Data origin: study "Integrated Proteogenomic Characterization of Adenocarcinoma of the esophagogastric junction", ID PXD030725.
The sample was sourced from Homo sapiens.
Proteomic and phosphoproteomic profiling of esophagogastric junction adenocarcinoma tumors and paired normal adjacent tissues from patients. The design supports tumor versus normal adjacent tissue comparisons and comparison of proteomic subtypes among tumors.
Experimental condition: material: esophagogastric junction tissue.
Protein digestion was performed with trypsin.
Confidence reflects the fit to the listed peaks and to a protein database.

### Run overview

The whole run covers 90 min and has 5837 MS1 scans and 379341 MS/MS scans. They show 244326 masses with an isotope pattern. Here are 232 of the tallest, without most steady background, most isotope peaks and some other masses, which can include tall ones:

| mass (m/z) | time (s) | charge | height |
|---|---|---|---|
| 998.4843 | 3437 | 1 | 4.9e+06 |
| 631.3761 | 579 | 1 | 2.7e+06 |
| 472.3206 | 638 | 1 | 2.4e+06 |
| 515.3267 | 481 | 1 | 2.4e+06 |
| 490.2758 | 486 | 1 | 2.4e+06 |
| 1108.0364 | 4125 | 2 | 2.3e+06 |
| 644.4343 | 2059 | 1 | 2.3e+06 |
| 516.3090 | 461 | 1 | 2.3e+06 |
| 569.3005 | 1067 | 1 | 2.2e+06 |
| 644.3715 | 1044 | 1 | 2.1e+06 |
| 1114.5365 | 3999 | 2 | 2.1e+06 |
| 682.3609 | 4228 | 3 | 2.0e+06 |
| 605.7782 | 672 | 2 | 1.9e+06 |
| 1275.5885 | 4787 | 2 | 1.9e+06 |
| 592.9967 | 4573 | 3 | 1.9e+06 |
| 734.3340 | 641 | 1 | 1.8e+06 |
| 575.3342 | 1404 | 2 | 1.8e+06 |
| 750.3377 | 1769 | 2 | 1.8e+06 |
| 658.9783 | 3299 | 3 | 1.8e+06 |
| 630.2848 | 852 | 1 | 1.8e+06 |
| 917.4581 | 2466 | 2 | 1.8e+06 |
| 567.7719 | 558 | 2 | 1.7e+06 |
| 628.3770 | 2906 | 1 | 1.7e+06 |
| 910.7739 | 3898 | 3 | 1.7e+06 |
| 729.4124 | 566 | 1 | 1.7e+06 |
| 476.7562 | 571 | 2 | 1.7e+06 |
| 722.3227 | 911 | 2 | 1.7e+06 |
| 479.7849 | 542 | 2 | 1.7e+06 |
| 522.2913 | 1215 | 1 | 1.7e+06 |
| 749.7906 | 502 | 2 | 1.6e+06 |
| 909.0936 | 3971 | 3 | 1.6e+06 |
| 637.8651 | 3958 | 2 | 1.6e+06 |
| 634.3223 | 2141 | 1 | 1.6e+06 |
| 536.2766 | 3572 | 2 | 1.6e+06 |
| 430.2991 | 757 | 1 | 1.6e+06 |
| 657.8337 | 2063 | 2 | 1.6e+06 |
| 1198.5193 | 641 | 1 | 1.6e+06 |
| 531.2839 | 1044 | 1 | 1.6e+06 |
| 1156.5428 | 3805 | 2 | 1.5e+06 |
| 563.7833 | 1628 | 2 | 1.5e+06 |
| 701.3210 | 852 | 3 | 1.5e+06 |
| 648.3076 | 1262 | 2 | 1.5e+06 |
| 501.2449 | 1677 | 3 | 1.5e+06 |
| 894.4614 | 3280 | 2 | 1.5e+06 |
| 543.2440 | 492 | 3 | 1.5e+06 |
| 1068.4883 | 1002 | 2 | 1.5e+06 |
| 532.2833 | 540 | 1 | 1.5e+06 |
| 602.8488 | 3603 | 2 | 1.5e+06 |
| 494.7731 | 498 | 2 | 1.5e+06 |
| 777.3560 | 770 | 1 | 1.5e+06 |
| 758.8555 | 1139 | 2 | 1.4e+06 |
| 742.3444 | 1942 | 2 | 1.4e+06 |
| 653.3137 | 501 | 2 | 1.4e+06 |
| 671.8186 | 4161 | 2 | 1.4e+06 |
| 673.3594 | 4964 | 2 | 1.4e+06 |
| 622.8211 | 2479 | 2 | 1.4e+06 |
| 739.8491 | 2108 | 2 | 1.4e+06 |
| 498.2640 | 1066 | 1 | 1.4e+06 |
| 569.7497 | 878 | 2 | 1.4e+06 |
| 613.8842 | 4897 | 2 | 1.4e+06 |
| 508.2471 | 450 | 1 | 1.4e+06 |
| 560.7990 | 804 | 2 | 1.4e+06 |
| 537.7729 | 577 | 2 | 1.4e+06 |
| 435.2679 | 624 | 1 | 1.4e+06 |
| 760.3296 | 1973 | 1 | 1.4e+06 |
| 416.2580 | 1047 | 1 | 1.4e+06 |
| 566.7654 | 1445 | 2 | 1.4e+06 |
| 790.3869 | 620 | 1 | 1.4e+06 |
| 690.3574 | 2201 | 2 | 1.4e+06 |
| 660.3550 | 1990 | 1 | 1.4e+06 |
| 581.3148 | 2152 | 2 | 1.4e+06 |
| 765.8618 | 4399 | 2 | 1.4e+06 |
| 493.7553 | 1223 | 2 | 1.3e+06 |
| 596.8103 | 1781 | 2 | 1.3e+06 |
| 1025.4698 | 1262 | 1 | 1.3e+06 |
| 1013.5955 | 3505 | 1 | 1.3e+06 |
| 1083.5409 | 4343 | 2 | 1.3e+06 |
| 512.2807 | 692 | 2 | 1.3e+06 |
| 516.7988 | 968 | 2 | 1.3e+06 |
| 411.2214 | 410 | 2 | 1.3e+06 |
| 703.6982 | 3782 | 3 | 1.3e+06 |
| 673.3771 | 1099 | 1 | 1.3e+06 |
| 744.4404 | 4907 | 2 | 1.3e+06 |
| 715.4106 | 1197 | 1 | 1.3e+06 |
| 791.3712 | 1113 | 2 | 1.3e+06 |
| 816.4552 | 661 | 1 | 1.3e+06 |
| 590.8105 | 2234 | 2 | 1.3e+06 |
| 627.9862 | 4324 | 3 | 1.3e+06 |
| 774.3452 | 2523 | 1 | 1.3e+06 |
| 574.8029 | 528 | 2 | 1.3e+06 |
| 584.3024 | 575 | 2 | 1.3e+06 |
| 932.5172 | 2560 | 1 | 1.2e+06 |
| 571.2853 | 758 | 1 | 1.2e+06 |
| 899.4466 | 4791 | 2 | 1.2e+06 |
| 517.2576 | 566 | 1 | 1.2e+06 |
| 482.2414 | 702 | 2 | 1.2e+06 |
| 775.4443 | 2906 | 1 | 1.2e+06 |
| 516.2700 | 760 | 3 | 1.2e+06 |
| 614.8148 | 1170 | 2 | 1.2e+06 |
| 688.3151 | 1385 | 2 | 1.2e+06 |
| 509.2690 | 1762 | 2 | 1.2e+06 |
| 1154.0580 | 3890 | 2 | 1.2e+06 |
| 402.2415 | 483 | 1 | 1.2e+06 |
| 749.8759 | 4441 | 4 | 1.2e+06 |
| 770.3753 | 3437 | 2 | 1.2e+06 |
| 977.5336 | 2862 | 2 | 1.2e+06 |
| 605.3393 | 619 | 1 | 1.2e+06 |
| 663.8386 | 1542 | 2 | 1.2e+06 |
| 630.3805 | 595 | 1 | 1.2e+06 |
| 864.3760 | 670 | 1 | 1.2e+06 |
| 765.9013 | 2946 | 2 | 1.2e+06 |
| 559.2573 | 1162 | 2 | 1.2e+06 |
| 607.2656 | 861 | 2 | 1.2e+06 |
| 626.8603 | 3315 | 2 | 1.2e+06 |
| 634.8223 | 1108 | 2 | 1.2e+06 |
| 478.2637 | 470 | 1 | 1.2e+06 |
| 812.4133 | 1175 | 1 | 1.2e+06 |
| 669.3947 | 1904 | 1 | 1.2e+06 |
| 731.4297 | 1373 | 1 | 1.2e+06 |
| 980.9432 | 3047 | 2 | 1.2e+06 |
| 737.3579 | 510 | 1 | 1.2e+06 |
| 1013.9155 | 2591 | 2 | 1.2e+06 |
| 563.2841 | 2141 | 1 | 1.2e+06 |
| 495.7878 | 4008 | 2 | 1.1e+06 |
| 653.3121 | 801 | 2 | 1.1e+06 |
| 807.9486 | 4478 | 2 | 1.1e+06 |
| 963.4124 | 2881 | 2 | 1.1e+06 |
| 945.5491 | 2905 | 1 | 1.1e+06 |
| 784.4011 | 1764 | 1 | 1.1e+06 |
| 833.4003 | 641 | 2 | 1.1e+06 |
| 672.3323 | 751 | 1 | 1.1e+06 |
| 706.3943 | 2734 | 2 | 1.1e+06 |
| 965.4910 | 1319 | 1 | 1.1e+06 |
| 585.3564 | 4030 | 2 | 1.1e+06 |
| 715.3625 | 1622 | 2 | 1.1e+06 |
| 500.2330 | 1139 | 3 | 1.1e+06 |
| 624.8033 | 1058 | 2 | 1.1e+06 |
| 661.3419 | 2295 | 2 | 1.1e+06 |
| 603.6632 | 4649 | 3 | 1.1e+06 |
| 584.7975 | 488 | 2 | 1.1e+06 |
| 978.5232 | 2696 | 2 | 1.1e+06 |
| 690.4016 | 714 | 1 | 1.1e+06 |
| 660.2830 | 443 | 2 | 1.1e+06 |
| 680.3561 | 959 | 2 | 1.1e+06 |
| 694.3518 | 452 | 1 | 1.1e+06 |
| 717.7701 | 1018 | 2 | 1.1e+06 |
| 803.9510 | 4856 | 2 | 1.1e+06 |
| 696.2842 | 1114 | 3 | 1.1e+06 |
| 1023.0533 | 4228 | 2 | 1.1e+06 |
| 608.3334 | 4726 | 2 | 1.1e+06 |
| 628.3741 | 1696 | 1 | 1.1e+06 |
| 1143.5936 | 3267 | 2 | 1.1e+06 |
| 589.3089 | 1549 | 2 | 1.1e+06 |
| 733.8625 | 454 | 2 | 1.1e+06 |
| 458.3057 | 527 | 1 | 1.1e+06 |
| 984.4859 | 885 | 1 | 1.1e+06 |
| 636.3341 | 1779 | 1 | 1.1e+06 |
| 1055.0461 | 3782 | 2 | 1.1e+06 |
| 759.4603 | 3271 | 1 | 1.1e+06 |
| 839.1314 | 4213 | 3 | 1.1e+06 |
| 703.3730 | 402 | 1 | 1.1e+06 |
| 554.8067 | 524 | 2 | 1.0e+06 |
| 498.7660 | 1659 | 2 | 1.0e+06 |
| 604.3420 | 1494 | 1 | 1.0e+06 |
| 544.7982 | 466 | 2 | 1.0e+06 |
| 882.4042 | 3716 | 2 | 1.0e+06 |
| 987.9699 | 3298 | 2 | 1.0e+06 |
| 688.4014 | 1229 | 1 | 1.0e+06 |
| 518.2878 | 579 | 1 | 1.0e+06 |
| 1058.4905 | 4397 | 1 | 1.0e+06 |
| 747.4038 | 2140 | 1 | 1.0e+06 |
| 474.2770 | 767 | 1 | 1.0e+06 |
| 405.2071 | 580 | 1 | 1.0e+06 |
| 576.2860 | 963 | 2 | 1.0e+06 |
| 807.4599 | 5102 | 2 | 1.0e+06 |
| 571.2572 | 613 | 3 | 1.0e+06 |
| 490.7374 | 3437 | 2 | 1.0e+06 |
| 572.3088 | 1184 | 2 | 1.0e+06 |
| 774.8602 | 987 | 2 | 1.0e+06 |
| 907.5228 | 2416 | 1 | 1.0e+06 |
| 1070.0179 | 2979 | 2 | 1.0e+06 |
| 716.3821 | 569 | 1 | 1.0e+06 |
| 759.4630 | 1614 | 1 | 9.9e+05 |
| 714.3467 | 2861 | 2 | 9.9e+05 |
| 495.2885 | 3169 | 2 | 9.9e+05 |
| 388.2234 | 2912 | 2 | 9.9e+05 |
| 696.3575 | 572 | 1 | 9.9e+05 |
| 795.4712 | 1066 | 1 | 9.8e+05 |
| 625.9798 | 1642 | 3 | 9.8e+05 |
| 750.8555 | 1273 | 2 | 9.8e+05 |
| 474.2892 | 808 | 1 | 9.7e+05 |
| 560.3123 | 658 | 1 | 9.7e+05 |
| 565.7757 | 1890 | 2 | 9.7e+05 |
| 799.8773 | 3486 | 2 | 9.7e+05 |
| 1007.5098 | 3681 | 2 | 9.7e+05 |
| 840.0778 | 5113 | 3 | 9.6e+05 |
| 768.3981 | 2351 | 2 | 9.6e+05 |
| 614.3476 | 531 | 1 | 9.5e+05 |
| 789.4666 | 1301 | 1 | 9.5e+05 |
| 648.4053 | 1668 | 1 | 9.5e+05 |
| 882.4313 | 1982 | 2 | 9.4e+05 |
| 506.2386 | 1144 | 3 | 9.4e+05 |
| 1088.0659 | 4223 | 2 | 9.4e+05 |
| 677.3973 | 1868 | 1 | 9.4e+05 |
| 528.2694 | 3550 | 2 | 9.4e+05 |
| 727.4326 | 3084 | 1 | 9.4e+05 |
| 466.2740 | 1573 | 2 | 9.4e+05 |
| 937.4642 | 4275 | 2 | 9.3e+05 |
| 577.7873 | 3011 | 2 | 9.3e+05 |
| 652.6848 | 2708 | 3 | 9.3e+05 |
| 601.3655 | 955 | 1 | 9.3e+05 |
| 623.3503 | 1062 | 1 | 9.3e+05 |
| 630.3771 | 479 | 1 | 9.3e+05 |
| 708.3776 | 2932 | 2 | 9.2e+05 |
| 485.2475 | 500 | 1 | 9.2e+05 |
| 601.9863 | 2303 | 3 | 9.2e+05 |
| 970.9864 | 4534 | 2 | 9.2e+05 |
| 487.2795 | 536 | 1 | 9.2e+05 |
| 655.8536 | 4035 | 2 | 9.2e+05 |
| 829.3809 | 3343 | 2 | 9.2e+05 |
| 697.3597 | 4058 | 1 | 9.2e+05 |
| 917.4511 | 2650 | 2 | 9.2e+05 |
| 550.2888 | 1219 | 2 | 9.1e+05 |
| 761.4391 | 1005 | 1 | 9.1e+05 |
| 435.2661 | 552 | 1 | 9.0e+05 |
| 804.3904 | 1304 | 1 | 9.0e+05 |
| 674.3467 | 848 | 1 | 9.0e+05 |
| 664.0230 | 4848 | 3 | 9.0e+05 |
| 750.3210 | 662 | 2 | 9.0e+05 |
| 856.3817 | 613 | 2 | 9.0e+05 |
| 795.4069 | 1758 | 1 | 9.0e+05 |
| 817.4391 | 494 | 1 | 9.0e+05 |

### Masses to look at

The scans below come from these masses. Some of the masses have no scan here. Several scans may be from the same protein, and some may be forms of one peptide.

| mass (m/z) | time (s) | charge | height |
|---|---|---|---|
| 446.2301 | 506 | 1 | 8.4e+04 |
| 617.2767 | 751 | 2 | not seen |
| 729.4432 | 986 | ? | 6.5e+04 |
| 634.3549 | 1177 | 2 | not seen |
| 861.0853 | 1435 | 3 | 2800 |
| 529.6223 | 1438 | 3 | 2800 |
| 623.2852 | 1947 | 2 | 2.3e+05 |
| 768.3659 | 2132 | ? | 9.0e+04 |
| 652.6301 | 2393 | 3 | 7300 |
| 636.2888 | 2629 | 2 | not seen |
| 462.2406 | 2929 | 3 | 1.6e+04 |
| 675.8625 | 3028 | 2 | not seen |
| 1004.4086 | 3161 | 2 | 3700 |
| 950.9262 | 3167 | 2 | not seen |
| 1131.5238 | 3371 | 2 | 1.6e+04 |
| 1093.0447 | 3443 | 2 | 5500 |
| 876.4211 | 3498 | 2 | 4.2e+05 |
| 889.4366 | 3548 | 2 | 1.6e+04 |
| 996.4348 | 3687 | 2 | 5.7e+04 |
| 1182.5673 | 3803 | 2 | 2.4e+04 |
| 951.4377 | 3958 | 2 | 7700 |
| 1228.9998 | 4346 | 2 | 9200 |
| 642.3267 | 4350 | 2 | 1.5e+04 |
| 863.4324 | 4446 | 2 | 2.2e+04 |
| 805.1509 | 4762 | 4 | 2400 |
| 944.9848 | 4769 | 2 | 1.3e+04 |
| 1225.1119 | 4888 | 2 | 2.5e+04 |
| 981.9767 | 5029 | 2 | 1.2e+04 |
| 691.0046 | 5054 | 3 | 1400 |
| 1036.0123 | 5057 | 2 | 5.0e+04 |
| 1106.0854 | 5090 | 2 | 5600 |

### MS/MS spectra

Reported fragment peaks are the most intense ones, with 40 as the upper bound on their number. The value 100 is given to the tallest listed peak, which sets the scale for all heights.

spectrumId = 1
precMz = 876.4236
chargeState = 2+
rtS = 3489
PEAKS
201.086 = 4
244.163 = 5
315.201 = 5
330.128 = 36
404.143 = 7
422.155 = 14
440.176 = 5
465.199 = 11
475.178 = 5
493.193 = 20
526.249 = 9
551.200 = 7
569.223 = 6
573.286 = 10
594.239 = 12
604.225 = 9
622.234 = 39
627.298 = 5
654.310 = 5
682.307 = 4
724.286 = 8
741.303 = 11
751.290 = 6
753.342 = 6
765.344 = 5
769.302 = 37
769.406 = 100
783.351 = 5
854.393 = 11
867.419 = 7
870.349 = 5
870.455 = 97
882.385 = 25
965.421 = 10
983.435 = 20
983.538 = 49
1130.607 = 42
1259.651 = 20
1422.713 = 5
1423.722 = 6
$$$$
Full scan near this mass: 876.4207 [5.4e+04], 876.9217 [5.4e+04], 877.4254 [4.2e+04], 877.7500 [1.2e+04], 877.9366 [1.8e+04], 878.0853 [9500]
Interpreted peaks: [(244.163, "y2 +PK"), (315.201, "y3 +A"), (573.286, "y5 +EE"), (769.406, "y7 +PV"), (870.455, "y8 +T"), (983.538, "y9 +L"), (1130.607, "y10 +F"), (1259.651, "y11 +E"), (1422.713, "y12 +Y"), (201.086, "b2 +AE"), (330.128, "b3 +E"), (493.193, "b4 +Y"), (622.234, "b5 +E"), (769.302, "b6 +F"), (882.385, "b7 +L"), (983.435, "b8 +T"), (475.178, "b4-18"), (604.225, "b5-18"), (751.290, "b6-18"), (965.421, "b8-18"), (465.199, "a4"), (594.239, "a5"), (741.303, "a6"), (854.393, "a7"), (867.419, "p-18^2"), (404.143, "internal EEY-18"), (422.155, "internal EEY"), (526.249, "internal PVEEA"), (551.200, "internal EEYE"), (569.223, "internal EYEF"), (1423.722, "y12 13C")]
Match: AEEYEFLTPVEEAPK
Assignment confidence: 99%
Protein: Rho GDP-dissociation inhibitor 1 (ARHGDIA, P52565)

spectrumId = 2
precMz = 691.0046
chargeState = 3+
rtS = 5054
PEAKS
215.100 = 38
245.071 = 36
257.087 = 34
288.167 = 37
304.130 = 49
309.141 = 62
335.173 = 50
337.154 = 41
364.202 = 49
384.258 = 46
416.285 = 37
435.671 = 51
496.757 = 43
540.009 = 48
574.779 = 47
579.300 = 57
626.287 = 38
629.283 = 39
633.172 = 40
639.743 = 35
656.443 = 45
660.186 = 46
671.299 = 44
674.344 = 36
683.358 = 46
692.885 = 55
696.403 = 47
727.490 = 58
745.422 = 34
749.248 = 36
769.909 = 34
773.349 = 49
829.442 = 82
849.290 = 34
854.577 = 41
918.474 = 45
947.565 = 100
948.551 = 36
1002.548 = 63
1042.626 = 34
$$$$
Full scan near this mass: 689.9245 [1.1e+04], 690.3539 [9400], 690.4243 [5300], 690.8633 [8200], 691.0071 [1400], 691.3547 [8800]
Interpreted peaks: [(656.443, "y6"), (727.490, "y7 +A"), (947.565, "y9 +GY"), (215.100, "b2 +VD"), (384.258, "y3-17")]
Match: VDSDMNDAYLGYAAAIILR
Assignment confidence: 60%
Protein: Integrin alpha-M (ITGAM, P11215), if the peptide is right

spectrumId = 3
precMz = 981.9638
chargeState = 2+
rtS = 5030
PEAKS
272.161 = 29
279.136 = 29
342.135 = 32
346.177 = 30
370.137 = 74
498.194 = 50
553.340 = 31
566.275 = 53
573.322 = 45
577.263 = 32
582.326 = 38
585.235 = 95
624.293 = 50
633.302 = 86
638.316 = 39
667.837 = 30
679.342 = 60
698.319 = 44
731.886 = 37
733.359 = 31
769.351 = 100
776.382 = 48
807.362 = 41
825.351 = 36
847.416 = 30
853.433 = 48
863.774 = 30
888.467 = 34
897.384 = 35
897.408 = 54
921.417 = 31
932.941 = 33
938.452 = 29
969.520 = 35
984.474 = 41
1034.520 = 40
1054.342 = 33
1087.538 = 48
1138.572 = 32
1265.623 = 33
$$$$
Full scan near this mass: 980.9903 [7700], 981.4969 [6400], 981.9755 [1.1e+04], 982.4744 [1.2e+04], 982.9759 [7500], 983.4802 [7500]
Interpreted peaks: [(370.137, "y3 +MGY"), (498.194, "y4 +Q"), (585.235, "y5 +S"), (698.319, "y6 +L"), (769.351, "y7 +A"), (897.408, "y8 +Q"), (1138.572, "y10 +LQ"), (825.351, "b8"), (938.452, "b9 +L"), (1265.623, "b12 +QQA"), (577.263, "b6-18"), (807.362, "b8-18"), (272.161, "internal ALS")]
Match: SGSISYTELQQALSQMGY
Assignment confidence: 90%
Protein: Peflin (PEF1, Q9UBV8)

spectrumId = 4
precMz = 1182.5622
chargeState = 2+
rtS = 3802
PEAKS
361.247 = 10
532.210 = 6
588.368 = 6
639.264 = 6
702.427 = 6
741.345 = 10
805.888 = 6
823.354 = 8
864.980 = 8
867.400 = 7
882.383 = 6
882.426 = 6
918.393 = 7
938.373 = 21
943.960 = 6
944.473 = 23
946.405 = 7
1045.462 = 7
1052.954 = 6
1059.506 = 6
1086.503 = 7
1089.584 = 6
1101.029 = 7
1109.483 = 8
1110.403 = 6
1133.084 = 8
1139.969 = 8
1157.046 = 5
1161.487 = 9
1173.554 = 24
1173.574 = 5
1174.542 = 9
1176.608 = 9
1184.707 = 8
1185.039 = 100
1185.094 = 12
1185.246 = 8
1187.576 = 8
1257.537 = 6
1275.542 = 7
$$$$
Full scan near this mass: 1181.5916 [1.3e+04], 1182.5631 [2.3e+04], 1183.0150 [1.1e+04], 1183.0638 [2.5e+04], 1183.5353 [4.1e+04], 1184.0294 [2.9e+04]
Interpreted peaks: [(361.247, "y3 +TIK"), (588.368, "y5 +NL"), (1089.584, "y8 +WEW"), (1176.608, "y9 +S"), (823.354, "b7"), (938.373, "b8 +D"), (1275.542, "b11 +HLS"), (1052.954, "b17^2"), (1257.537, "b11-18"), (1173.554, "p-18^2")]
Match: FTDDDKTDHLSWEWNLTIK
Assignment confidence: 90%
Protein: Rho GDP-dissociation inhibitor 1 (ARHGDIA, P52565)

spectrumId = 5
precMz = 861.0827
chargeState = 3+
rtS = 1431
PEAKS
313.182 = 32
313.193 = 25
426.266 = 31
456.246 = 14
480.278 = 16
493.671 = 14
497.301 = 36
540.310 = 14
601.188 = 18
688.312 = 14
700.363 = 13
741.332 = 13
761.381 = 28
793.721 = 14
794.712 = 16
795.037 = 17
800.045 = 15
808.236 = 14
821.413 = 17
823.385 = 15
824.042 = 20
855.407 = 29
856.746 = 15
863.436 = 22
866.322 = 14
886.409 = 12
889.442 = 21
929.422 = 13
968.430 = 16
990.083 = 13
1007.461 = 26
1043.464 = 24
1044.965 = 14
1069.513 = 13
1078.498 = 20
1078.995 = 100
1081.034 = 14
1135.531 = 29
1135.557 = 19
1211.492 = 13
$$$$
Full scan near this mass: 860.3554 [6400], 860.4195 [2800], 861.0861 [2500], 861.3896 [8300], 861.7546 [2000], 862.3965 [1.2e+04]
Interpreted peaks: [(540.310, "y5"), (821.413, "y14^2"), (1007.461, "y17^2 +ENE"), (1078.498, "y19^2 +AA"), (823.385, "y22^3 +AQI"), (313.182, "b3 +LAQ"), (426.266, "b4 +I"), (497.301, "b5 +A"), (1069.513, "b10"), (480.278, "b5-17"), (855.407, "p-17^3")]
Match: LAQIAAENEEDEHSVNYKPPAQK
Assignment confidence: 75%
Protein: Rho GDP-dissociation inhibitor 1 (ARHGDIA, P52565), if the peptide is right

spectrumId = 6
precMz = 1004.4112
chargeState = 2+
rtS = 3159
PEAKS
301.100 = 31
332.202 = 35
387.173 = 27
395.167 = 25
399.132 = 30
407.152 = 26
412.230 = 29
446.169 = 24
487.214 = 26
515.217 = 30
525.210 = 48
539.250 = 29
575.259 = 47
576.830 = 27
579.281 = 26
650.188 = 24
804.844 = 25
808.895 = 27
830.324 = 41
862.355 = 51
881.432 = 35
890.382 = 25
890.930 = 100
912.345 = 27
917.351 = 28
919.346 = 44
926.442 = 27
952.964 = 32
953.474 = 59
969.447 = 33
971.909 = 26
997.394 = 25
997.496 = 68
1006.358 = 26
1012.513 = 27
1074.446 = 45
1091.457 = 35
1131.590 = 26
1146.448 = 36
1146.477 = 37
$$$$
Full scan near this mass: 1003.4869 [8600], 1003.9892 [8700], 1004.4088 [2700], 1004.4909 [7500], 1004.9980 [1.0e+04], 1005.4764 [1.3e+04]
Interpreted peaks: [(525.210, "y4"), (830.324, "y7 +TGM(ox)"), (917.351, "y8 +S"), (1146.448, "y10 +TQ"), (919.346, "y15^2"), (862.355, "b7"), (1091.457, "b9 +TQ"), (1074.446, "b9-17")]
Match: GLWMDC(cam)VTQSTGM(ox)MSC(cam)K
Assignment confidence: 80%
Could also be: GLWMDC(cam)VTQSTGMM(ox)SC(cam)K (confidence 10%)
Protein: Claudin-7 (CLDN7, O95471)

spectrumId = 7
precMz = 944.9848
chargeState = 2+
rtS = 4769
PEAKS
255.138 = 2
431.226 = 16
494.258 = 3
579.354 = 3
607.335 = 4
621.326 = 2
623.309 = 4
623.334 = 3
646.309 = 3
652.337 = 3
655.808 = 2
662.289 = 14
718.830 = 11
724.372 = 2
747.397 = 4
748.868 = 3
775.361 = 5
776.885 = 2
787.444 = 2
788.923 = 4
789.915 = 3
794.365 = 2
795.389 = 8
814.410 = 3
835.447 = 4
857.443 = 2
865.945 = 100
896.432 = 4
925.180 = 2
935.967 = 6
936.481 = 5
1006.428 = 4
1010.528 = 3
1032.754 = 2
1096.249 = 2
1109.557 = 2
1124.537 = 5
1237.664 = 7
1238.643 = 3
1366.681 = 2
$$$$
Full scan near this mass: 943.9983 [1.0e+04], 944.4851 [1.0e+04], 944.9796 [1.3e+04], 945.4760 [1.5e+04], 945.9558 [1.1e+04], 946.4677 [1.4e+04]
Interpreted peaks: [(623.334, "y5"), (795.389, "y7 +GD"), (896.432, "y8 +T"), (1124.537, "y10 +DL"), (1366.681, "y12 +EL"), (788.923, "y14^2 +PL"), (865.945, "y16^2 +PG"), (652.337, "b7"), (857.443, "y16-17^2"), (747.397, "b8-18"), (935.967, "p-18^2"), (936.481, "p-17^2"), (494.258, "internal PGPLE")]
Match: SAPGPLELDLTGDLESFK
Assignment confidence: 90%
Protein: Rho GDP-dissociation inhibitor 1 (ARHGDIA, P52565)

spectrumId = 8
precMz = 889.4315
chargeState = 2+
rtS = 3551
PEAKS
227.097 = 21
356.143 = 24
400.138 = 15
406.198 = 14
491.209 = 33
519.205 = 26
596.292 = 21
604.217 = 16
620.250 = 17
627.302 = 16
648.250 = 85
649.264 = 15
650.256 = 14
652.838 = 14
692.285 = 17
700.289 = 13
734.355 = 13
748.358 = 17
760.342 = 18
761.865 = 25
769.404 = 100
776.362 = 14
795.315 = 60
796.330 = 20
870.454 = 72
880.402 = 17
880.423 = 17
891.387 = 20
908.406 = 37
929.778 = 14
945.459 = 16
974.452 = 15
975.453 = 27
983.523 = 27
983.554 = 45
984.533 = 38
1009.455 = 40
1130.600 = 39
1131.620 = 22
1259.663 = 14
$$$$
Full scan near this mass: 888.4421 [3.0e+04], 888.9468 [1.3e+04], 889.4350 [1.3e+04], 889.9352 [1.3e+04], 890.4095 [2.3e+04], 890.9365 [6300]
Interpreted peaks: [(769.404, "y7"), (870.454, "y8 +T"), (983.554, "y9 +L"), (1130.600, "y10 +F"), (1259.663, "y11 +E"), (356.143, "b3 +PEE"), (519.205, "b4 +Y"), (648.250, "b5 +E"), (795.315, "b6 +F"), (908.406, "b7 +L"), (1009.455, "b8 +T"), (491.209, "a4"), (620.250, "a5"), (880.402, "a7"), (880.423, "p-18^2")]
Match: PEEYEFLTPVEEAPK
Assignment confidence: 90%

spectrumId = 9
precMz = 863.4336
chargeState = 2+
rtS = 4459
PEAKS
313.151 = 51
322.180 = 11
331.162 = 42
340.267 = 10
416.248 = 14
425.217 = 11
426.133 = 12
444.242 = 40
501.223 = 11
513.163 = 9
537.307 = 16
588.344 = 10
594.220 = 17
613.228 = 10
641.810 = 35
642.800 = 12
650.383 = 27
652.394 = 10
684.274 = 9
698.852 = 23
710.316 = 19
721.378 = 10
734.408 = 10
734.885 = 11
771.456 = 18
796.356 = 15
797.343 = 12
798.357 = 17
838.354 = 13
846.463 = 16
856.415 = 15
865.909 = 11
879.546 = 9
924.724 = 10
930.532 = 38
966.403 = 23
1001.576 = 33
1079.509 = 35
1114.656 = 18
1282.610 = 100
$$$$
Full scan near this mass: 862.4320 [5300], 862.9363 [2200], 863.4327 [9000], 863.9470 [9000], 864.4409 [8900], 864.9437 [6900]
Interpreted peaks: [(588.344, "y5"), (930.532, "y9"), (1001.576, "y10 +A"), (1114.656, "y11 +L"), (426.133, "b3 +M(ox)YD"), (513.163, "b4 +S"), (796.356, "b7 +VLA"), (594.220, "b5-18")]
Match: M(ox)YDSVLALSAALQATR
Assignment confidence: 90%
Protein: Claudin-7 (CLDN7, O95471)

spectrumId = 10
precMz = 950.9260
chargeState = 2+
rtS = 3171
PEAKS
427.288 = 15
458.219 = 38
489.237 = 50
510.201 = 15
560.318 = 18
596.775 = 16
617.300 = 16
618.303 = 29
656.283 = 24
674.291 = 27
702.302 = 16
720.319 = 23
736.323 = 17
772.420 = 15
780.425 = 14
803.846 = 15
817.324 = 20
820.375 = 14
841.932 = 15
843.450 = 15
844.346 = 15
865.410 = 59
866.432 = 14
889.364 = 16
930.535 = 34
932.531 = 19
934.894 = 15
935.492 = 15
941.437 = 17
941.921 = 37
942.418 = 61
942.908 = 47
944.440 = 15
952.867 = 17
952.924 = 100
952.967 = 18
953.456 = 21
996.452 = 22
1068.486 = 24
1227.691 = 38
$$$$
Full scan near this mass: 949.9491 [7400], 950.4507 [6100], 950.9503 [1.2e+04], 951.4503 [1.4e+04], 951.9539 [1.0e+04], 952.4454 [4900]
Interpreted peaks: [(489.237, "y4"), (617.300, "y5 +Q"), (865.410, "y7 +TF"), (996.452, "y8 +M"), (820.375, "y14^2"), (720.319, "b6"), (702.302, "b6-18"), (817.324, "b7-17"), (941.921, "p-18^2"), (942.418, "p-17^2")]
Match: FNLDTENAMTFQENAR
Assignment confidence: 80%
Protein: Integrin alpha-M (ITGAM, P11215), if the peptide is right

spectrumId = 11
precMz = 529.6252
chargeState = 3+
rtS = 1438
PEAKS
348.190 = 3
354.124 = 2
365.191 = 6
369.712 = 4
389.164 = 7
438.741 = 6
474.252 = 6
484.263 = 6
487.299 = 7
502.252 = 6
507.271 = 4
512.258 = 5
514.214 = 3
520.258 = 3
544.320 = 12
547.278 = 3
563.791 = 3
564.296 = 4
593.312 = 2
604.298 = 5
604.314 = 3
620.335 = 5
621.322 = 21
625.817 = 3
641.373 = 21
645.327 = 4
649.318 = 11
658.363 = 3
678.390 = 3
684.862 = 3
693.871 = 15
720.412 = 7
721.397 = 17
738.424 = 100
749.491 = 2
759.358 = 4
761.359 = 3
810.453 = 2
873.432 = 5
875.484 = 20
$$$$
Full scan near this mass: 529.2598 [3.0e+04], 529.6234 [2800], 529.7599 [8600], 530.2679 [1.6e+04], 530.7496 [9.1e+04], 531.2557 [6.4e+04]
Interpreted peaks: [(487.299, "y4"), (544.320, "y5 +G"), (641.373, "y6 +P"), (738.424, "y7 +P"), (369.712, "y7^2"), (875.484, "y8 +H"), (563.791, "y10^2 +NH"), (620.335, "y11^2 +I"), (693.871, "y12^2 +F"), (348.190, "b3 +SLF"), (721.397, "y7-17"), (365.191, "internal INH"), (389.164, "internal NHH"), (502.252, "internal INHH"), (512.258, "internal FINH")]
Match: SLFINHHPPGQIAR
Assignment confidence: 99%
Protein: Cyclin-Y (CCNY, Q8ND76)

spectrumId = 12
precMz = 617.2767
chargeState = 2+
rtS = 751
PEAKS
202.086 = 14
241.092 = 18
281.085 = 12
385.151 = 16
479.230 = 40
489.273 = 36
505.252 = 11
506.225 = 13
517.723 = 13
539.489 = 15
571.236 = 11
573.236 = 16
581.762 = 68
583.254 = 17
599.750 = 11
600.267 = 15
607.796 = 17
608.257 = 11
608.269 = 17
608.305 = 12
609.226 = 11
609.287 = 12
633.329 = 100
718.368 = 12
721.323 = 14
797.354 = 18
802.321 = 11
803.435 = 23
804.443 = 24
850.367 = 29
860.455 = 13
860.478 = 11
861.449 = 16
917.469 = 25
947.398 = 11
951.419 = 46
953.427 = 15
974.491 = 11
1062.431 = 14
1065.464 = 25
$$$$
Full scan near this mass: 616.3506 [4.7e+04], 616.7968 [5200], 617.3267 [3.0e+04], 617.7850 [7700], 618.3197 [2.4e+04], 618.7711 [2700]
Interpreted peaks: [(505.252, "y4"), (721.323, "y6 +DT"), (850.367, "y7 +E"), (951.419, "y8 +T"), (1065.464, "y9 +N"), (581.762, "y10^2 +P"), (608.269, "p-18^2")]
Match: APNTEDTGLC(cam)R
Assignment confidence: 99%
Protein: AP-5 complex subunit sigma-1 (AP5S1, Q9NUS5)

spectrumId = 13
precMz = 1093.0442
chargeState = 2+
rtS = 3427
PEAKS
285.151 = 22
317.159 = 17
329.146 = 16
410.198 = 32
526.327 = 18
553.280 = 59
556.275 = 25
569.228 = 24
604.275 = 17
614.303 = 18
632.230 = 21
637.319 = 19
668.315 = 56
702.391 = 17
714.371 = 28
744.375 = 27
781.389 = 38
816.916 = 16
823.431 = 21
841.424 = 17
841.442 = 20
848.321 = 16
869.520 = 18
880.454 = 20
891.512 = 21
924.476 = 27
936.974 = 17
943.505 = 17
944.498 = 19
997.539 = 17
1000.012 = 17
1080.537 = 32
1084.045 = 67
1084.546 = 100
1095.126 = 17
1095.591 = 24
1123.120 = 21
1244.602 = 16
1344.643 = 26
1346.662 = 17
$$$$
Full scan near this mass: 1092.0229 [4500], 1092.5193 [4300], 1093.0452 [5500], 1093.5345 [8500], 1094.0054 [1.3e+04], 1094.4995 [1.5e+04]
Interpreted peaks: [(553.280, "y5"), (668.315, "y6 +D"), (781.389, "y7 +L"), (1080.537, "y10 +DLA"), (1344.643, "y12 +TY"), (1000.012, "y18^2"), (556.275, "b5"), (841.442, "b8 +SVV"), (410.198, "b4-18"), (823.431, "b8-18"), (924.476, "b9-18"), (1084.045, "p-18^2"), (1084.546, "p-17^2")]
Match: EGQIQSVVTYDLALDSGRPH
Assignment confidence: 90%
Protein: Integrin alpha-M (ITGAM, P11215)

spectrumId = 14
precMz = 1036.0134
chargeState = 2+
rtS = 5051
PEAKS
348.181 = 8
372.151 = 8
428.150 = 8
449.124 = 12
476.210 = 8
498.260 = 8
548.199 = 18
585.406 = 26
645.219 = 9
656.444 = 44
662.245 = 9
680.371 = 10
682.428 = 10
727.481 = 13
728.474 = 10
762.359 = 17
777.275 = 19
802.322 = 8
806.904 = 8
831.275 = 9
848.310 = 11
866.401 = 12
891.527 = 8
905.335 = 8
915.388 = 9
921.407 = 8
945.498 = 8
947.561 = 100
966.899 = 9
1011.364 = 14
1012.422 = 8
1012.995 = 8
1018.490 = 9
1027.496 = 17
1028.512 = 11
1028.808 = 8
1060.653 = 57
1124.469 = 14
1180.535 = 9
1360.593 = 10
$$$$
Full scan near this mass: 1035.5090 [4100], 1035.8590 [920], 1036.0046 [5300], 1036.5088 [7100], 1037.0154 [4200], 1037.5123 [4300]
Interpreted peaks: [(585.406, "y5"), (656.444, "y6 +A"), (727.481, "y7 +A"), (947.561, "y9 +GY"), (1060.653, "y10 +L"), (548.199, "b5"), (662.245, "b6 +N"), (777.275, "b7 +D"), (848.310, "b8 +A"), (1011.364, "b9 +Y"), (1124.469, "b10 +L"), (645.219, "b6-17"), (831.275, "b8-17"), (1027.496, "p-17^2")]
Match: VDSDMNDAYLGYAAAIILR
Assignment confidence: 99%
Protein: Integrin alpha-M (ITGAM, P11215)

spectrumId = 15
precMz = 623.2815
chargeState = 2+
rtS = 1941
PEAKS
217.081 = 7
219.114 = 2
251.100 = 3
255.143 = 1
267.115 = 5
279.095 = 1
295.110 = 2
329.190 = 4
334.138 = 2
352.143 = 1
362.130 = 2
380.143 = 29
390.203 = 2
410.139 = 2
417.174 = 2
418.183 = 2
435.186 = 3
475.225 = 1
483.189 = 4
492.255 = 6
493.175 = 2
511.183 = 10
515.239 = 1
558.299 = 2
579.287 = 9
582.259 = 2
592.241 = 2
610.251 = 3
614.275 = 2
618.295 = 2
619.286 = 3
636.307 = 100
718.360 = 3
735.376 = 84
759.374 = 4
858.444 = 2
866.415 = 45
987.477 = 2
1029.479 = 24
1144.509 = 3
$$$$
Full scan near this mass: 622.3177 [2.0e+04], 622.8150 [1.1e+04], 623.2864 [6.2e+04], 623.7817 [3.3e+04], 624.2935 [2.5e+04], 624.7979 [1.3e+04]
Interpreted peaks: [(329.190, "y3 +GPR"), (492.255, "y4 +Y"), (579.287, "y5 +S"), (636.307, "y6 +G"), (735.376, "y7 +V"), (866.415, "y8 +M"), (1029.479, "y9 +Y"), (515.239, "y9^2"), (1144.509, "y10 +D"), (217.081, "b2 +TD"), (380.143, "b3 +Y"), (511.183, "b4 +M"), (610.251, "b5 +V"), (255.143, "y2-17"), (475.225, "y4-17"), (618.295, "y6-18"), (619.286, "y6-17"), (362.130, "b3-18"), (493.175, "b4-18"), (592.241, "b5-18"), (483.189, "a4"), (582.259, "a5"), (614.275, "p-18^2"), (251.100, "internal SY"), (267.115, "internal YM-28"), (279.095, "internal DY"), (295.110, "internal YM"), (410.139, "internal DYM")]
Match: TDYMVGSYGPR
Assignment confidence: 99%
Protein: Rho GDP-dissociation inhibitor 1 (ARHGDIA, P52565)

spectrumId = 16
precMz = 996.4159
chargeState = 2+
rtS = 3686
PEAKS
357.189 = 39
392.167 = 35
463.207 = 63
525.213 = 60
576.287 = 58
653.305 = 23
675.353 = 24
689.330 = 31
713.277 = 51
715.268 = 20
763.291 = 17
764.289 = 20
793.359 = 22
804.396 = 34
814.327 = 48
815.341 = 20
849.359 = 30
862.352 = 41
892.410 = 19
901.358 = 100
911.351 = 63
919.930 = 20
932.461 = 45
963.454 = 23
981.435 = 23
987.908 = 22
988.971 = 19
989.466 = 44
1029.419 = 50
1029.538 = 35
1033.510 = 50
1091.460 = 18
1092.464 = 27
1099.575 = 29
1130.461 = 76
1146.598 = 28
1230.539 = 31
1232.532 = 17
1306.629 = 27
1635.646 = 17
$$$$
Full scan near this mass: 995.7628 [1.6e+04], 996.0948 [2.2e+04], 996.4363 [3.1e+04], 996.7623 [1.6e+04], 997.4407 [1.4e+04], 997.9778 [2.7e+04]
Interpreted peaks: [(525.213, "y4"), (713.277, "y6 +GM"), (814.327, "y7 +T"), (901.358, "y8 +S"), (1029.419, "y9 +Q"), (1130.461, "y10 +T"), (1635.646, "y14"), (911.351, "y15^2 +W"), (357.189, "b3 +GLW"), (763.291, "b6 +MDC(cam)"), (862.352, "b7 +V"), (1091.460, "b9 +TQ"), (987.908, "p-17^2")]
Match: GLWMDC(cam)VTQSTGMMSC(cam)K
Assignment confidence: 99%
Protein: Claudin-7 (CLDN7, O95471)

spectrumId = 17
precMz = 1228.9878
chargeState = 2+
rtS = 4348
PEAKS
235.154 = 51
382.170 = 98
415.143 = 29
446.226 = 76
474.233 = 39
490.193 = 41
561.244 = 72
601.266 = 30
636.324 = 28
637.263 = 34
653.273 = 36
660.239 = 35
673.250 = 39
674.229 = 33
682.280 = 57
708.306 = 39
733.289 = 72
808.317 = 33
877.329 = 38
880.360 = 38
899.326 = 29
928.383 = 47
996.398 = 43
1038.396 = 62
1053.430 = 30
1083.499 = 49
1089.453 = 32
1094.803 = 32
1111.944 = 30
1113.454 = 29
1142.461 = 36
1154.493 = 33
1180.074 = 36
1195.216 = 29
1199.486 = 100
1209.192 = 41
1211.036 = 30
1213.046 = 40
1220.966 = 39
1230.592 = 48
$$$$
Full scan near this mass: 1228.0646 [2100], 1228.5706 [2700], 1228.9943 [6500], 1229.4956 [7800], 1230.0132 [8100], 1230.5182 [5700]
Interpreted peaks: no ion series assigned
Match: unassigned

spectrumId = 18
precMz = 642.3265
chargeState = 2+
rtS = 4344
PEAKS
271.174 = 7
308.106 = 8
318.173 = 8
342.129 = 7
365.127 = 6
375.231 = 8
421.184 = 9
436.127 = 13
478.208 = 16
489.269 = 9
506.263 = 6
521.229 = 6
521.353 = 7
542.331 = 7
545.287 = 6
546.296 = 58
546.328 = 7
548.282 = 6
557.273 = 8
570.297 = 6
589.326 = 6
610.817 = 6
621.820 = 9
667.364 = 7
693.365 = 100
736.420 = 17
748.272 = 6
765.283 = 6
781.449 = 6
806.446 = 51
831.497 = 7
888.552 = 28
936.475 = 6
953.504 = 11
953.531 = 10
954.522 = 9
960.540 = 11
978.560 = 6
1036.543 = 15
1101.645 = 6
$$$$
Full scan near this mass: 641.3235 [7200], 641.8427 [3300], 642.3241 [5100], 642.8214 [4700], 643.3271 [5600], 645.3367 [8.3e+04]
Interpreted peaks: [(489.269, "y4"), (546.296, "y5 +G"), (693.365, "y6 +F"), (806.446, "y7 +L"), (953.531, "y8 +F"), (557.273, "y9^2 +C(cam)"), (478.208, "b4"), (271.174, "y2-17"), (936.475, "y8-17"), (308.106, "internal C(cam)F"), (421.184, "internal LC(cam)F")]
Match: GLC(cam)FLFGSNLR
Assignment confidence: 99%
Protein: Integrin alpha-M (ITGAM, P11215)

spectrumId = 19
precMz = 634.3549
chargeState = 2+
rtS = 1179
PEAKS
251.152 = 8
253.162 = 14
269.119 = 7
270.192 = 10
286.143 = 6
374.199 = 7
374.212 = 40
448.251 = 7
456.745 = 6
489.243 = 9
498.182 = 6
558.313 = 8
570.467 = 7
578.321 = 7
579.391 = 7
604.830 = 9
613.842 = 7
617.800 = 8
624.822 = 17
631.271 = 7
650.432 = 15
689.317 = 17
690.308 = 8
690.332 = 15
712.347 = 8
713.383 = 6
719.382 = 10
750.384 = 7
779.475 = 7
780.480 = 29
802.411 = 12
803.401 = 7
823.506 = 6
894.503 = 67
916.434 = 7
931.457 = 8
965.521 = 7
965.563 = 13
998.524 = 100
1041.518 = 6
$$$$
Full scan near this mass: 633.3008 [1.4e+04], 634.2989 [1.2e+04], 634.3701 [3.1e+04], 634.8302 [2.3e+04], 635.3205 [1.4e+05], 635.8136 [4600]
Interpreted peaks: [(374.212, "y3 +AQR"), (489.243, "y4 +D"), (689.317, "y6 +AE"), (802.411, "y7 +L"), (998.524, "y9 +PV"), (270.192, "b2 +LR"), (579.391, "b5 +PVL"), (650.432, "b6 +A"), (779.475, "b7 +E"), (894.503, "b8 +D"), (253.162, "b2-17")]
Match: LRPVLAEDAQR
Assignment confidence: 99%
Protein: Integrin alpha-M (ITGAM, P11215)

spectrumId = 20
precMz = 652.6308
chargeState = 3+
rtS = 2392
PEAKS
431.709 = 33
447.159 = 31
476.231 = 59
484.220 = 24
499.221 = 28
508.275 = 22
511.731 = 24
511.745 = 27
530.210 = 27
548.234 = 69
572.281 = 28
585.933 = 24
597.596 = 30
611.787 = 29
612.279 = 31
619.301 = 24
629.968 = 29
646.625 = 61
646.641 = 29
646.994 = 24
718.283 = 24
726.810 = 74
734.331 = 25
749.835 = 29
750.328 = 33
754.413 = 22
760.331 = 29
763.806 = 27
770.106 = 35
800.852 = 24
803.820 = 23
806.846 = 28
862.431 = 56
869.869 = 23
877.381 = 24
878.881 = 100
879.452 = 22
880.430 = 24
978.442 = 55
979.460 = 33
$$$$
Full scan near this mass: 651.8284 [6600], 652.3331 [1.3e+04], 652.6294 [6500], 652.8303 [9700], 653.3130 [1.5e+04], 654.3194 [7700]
Interpreted peaks: [(619.301, "y5"), (734.331, "y6 +D"), (862.431, "y7 +K"), (431.709, "y7^2"), (749.835, "y12^2"), (979.460, "b8"), (611.787, "b10^2 +DK"), (726.810, "b12^2 +DD"), (869.869, "y14-17^2"), (646.625, "p-18^3"), (978.442, "p^2")]
Match: SIQEIQELDKDDESLR plus a calcium ion in place of two protons (+37.947 Da), site not determined
Assignment confidence: 40%
Protein: Rho GDP-dissociation inhibitor 1 (ARHGDIA, P52565), if the peptide is right

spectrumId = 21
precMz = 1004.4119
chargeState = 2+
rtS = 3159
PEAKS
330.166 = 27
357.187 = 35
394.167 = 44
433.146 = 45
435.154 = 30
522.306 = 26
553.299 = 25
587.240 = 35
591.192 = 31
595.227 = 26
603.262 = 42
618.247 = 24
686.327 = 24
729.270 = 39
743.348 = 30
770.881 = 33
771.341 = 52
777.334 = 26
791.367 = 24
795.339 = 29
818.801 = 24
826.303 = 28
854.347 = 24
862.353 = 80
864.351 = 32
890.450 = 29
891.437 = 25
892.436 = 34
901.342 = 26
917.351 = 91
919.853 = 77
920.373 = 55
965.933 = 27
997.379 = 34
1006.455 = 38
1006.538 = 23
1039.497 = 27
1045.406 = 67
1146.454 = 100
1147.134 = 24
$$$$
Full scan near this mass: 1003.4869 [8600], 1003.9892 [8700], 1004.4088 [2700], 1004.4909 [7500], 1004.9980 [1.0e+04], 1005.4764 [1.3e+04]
Interpreted peaks: [(729.270, "y6"), (917.351, "y8 +ST"), (1045.406, "y9 +Q"), (1146.454, "y10 +T"), (826.303, "y14^2"), (357.187, "b3 +GLW"), (603.262, "b5 +MD"), (862.353, "b7 +C(cam)V")]
Match: GLWMDC(cam)VTQSTGMM(ox)SC(cam)K
Assignment confidence: 45%
Could also be: GLWMDC(cam)VTQSTGM(ox)MSC(cam)K (confidence 40%)
Protein: Claudin-7 (CLDN7, O95471)

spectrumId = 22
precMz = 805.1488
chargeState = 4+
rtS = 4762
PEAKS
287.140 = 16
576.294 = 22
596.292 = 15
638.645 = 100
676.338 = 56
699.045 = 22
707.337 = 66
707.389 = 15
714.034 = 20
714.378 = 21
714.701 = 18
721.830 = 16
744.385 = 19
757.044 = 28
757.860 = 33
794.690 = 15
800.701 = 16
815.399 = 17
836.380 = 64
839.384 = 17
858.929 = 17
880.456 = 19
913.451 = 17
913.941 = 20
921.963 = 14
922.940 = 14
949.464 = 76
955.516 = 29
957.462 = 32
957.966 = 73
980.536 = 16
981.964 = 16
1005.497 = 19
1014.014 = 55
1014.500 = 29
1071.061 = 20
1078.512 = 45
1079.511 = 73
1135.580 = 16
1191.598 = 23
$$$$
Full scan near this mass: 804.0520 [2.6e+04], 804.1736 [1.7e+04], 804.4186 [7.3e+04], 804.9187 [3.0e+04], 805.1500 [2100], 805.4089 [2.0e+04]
Interpreted peaks: [(576.294, "y5"), (707.337, "y6 +M"), (836.380, "y7 +E"), (949.464, "y8 +L"), (1078.512, "y9 +E"), (1191.598, "y10 +L"), (596.292, "y10^2"), (757.860, "b14^2"), (957.462, "b18^2"), (638.645, "b18^3"), (1014.014, "b19^2 +L"), (676.338, "b19^3"), (714.034, "b20^3 +L"), (757.044, "b21^3 +E"), (1005.497, "b19-17^2")]
Match: VKPNGEKPDEFESGISQALLELEMNSDLK
Assignment confidence: 90%
Protein: Small ribosomal subunit protein eS7 (RPS7, P62081)

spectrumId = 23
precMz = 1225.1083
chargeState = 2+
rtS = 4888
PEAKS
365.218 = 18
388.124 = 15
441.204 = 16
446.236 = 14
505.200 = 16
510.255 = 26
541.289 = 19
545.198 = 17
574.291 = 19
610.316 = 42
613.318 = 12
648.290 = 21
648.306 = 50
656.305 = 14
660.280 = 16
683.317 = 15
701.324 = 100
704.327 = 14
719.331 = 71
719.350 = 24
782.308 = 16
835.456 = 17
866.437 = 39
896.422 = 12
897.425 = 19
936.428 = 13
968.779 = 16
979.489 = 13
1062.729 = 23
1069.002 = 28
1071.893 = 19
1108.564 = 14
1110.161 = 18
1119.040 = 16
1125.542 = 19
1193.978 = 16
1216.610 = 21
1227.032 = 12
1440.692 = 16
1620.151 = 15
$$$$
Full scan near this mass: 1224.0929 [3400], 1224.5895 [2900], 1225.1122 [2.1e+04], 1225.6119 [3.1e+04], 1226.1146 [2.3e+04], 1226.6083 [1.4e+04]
Interpreted peaks: [(510.255, "y4"), (896.422, "y8"), (648.306, "b6"), (719.331, "b7 +A"), (1440.692, "b14"), (610.316, "y11-18^2"), (979.489, "y19-18^2"), (701.324, "b7-18"), (1216.610, "p-17^2"), (365.218, "internal PGPL")]
Match: TLVC(cam)SSAPGPLELDLTGDLESFK
Assignment confidence: 60%
Protein: Rho GDP-dissociation inhibitor 1 (ARHGDIA, P52565), if the peptide is right

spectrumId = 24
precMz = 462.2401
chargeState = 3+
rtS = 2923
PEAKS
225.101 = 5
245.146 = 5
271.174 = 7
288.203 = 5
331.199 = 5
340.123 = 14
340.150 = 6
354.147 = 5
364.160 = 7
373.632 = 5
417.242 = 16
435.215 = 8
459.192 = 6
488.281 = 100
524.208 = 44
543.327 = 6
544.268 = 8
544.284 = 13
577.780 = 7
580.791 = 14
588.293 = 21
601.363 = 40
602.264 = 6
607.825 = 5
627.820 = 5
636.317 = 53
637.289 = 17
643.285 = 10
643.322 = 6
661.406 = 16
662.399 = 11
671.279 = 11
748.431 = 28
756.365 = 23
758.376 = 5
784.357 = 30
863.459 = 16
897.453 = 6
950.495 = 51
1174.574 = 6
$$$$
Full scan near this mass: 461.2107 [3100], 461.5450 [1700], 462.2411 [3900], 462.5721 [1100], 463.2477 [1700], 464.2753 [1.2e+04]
Interpreted peaks: [(288.203, "y2 +LR"), (417.242, "y3 +E"), (488.281, "y4 +A"), (601.363, "y5 +L"), (748.431, "y6 +F"), (863.459, "y7 +D"), (950.495, "y8 +S"), (544.284, "y9^2 +H"), (1174.574, "y10 +S"), (636.317, "y11^2 +P"), (637.289, "b6"), (784.357, "b7 +F"), (897.453, "b8 +L"), (271.174, "y2-17"), (627.820, "y11-17^2"), (756.365, "a7"), (340.123, "internal HSD"), (524.208, "internal PSHSD"), (671.279, "internal PSHSDF")]
Match: LPSHSDFLAELR
Assignment confidence: 99%
Protein: Integrin alpha-M (ITGAM, P11215)

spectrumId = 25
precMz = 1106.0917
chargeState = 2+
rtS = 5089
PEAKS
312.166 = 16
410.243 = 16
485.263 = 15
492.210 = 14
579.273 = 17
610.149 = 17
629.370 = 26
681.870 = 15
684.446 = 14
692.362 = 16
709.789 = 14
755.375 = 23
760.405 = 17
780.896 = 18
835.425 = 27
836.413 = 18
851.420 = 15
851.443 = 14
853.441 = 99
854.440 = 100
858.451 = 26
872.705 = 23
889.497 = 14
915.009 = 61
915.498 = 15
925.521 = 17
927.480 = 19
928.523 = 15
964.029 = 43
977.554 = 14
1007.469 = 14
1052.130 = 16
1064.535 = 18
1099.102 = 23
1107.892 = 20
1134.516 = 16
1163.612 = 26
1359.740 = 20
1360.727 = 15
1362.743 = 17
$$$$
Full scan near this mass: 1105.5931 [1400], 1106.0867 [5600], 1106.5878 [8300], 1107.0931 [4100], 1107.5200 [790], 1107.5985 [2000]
Interpreted peaks: [(579.273, "y5"), (692.362, "y6 +L"), (853.441, "b9"), (1064.535, "b11 +PN"), (1163.612, "b12 +V"), (410.243, "b5-18"), (835.425, "b9-18"), (836.413, "b9-17"), (854.440, "b9 13C")]
Match: VAVSADPNVPNVVVTGLTLVC(cam)S
Assignment confidence: 60%
Protein: Rho GDP-dissociation inhibitor 1 (ARHGDIA, P52565), if the peptide is right

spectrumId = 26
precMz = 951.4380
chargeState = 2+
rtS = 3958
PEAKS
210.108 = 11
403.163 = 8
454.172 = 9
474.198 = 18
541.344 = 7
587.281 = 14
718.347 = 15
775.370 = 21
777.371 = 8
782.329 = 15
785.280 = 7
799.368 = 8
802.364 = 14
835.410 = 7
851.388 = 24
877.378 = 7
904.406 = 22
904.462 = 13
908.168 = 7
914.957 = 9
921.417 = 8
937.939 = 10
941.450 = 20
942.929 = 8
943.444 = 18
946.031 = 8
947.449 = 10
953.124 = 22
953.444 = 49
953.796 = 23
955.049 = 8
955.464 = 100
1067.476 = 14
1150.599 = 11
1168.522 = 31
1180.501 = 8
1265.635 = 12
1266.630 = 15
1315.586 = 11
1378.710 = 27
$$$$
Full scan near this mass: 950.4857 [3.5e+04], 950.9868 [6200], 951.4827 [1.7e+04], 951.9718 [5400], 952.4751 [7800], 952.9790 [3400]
Interpreted peaks: [(718.347, "y6"), (775.370, "y7 +G"), (904.406, "y8 +E"), (1067.476, "y9 +Y"), (1168.522, "y10 +T"), (1315.586, "y11 +F"), (403.163, "b3 +TDW"), (474.198, "b4 +A"), (587.281, "b5 +L"), (942.929, "p-17^2")]
Match: TDWALFTYEGNSNDIR
Assignment confidence: 99%
Protein: Drebrin-like protein (DBNL, Q9UJU6)

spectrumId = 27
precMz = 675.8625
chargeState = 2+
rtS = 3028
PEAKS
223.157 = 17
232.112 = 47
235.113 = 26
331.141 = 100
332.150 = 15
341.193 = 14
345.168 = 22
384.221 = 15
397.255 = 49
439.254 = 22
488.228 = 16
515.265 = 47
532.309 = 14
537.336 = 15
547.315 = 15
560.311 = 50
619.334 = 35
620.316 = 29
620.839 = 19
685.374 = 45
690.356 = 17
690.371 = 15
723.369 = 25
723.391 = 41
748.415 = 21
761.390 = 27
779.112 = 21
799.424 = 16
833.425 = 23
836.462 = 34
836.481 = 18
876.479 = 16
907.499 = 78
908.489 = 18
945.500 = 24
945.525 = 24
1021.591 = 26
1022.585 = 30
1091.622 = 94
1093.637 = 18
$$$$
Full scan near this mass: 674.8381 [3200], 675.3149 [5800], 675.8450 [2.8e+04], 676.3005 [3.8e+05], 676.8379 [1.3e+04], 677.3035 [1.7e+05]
Interpreted peaks: [(397.255, "y3 +HIK"), (560.311, "y4 +Y"), (723.391, "y5 +Y"), (836.462, "y6 +I"), (907.499, "y7 +A"), (1091.622, "y9 +AL"), (331.141, "b3 +C(cam)VA"), (515.265, "b5 +LA"), (232.112, "a2")]
Match: C(cam)VALAIYYHIK
Assignment confidence: 99%
Protein: Cyclin-Y (CCNY, Q8ND76)

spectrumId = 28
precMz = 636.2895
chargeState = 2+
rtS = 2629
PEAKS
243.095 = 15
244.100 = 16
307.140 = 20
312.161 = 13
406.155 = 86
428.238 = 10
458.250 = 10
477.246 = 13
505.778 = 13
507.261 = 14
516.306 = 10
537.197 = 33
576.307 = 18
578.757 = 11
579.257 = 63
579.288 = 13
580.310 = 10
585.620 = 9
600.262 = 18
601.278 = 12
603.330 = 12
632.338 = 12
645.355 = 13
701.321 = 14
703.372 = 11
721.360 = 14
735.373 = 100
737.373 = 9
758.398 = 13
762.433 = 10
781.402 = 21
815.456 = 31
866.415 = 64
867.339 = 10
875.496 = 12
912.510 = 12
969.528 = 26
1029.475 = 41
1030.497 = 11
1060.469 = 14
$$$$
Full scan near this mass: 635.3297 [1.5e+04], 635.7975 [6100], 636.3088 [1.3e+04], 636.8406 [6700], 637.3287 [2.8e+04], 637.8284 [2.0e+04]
Interpreted peaks: [(579.288, "y5"), (735.373, "y7 +VG"), (866.415, "y8 +M"), (1029.475, "y9 +Y"), (243.095, "b2 +(+26)-TD"), (406.155, "b3 +Y"), (537.197, "b4 +M"), (312.161, "y3-17")]
Match: (+26)-TDYMVGSYGPR
Assignment confidence: 40%
Protein: Rho GDP-dissociation inhibitor 1 (ARHGDIA, P52565), if the peptide is right

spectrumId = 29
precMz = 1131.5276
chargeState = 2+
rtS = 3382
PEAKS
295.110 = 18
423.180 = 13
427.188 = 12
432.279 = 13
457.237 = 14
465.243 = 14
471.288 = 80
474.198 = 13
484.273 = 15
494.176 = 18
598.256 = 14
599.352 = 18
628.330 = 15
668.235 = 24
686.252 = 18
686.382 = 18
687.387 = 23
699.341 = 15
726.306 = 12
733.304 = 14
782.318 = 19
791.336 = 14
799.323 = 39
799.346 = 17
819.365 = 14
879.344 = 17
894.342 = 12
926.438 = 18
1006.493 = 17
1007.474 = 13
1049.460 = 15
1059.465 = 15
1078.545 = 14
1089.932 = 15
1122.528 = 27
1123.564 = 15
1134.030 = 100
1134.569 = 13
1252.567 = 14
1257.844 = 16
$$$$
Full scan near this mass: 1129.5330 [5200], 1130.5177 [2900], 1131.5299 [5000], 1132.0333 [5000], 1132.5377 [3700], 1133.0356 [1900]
Interpreted peaks: [(471.288, "y4"), (599.352, "y5 +Q"), (686.382, "y6 +S"), (1006.493, "y18^2"), (686.252, "b6"), (799.323, "b7 +I"), (1059.465, "b9 +FL"), (668.235, "b6-18"), (1122.528, "p-18^2")]
Match: YSSC(cam)STIFLDDSTVSQPNLK
Assignment confidence: 90%
Protein: Cyclin-Y (CCNY, Q8ND76)

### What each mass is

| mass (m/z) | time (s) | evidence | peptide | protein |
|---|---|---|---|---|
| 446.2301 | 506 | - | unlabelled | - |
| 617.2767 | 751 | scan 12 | APNTEDTGLC(cam)R | AP5S1 |
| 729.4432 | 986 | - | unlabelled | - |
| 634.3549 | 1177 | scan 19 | LRPVLAEDAQR | ITGAM |
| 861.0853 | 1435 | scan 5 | LAQIAAENEEDEHSVNYKPPAQK (uncertain) | ARHGDIA, if the peptide is right |
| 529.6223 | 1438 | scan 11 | SLFINHHPPGQIAR | CCNY |
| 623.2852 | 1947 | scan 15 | TDYMVGSYGPR | ARHGDIA |
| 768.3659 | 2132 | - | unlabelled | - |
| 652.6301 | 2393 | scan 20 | SIQEIQELDKDDESLR plus a calcium ion in place of two protons (+37.947 Da), site not determined (only a guess) | ARHGDIA, if the peptide is right |
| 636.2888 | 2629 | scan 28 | (+26)-TDYMVGSYGPR (only a guess) | ARHGDIA, if the peptide is right |
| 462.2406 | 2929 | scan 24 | LPSHSDFLAELR | ITGAM |
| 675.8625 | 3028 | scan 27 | C(cam)VALAIYYHIK | CCNY |
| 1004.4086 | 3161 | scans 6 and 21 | GLWMDC(cam)VTQSTGM(ox)MSC(cam)K (site uncertain) | CLDN7 |
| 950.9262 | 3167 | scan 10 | FNLDTENAMTFQENAR (uncertain) | ITGAM, if the peptide is right |
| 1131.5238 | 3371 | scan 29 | YSSC(cam)STIFLDDSTVSQPNLK | CCNY |
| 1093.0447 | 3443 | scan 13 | EGQIQSVVTYDLALDSGRPH | ITGAM |
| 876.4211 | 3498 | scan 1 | AEEYEFLTPVEEAPK | ARHGDIA |
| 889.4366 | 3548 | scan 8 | PEEYEFLTPVEEAPK | - |
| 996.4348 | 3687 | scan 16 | GLWMDC(cam)VTQSTGMMSC(cam)K | CLDN7 |
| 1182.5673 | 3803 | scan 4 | FTDDDKTDHLSWEWNLTIK | ARHGDIA |
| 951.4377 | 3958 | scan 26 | TDWALFTYEGNSNDIR | DBNL |
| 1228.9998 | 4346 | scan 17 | unlabelled | - |
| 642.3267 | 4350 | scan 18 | GLC(cam)FLFGSNLR | ITGAM |
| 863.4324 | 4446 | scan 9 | M(ox)YDSVLALSAALQATR | CLDN7 |
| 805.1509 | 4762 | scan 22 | VKPNGEKPDEFESGISQALLELEMNSDLK | RPS7 |
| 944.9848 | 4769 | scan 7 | SAPGPLELDLTGDLESFK | ARHGDIA |
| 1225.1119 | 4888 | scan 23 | TLVC(cam)SSAPGPLELDLTGDLESFK (uncertain) | ARHGDIA, if the peptide is right |
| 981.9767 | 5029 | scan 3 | SGSISYTELQQALSQMGY | PEF1 |
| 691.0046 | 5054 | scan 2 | VDSDMNDAYLGYAAAIILR (uncertain) | ITGAM, if the peptide is right |
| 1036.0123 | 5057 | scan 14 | VDSDMNDAYLGYAAAIILR | ITGAM |
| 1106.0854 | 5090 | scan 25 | VAVSADPNVPNVVVTGLTLVC(cam)S (uncertain) | ARHGDIA, if the peptide is right |

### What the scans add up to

- Scans 1, 4, 7 and 15: 4 peptides of Rho GDP-dissociation inhibitor 1 (ARHGDIA, P52565). These scans cover residues 81-98, 142-167 and 181-199 of its 204 residues. Scans 5, 20, 23, 25 and 28 may belong here too.
- Scans 6, 9, 16 and 21: 2 peptides of Claudin-7 (CLDN7, O95471). These scans cover residues 49-81 of its 211 residues.
- Scans 11, 27 and 29: 3 peptides of Cyclin-Y (CCNY, Q8ND76). These scans cover residues 83-96, 98-117 and 122-132 of its 341 residues.
- Scans 13, 14, 18, 19 and 24: 5 peptides of Integrin alpha-M (ITGAM, P11215). These scans cover residues 121-131, 395-413, 667-686, 748-758 and 1004-1015 of its 1152 residues. Scans 2 and 10 may belong here too.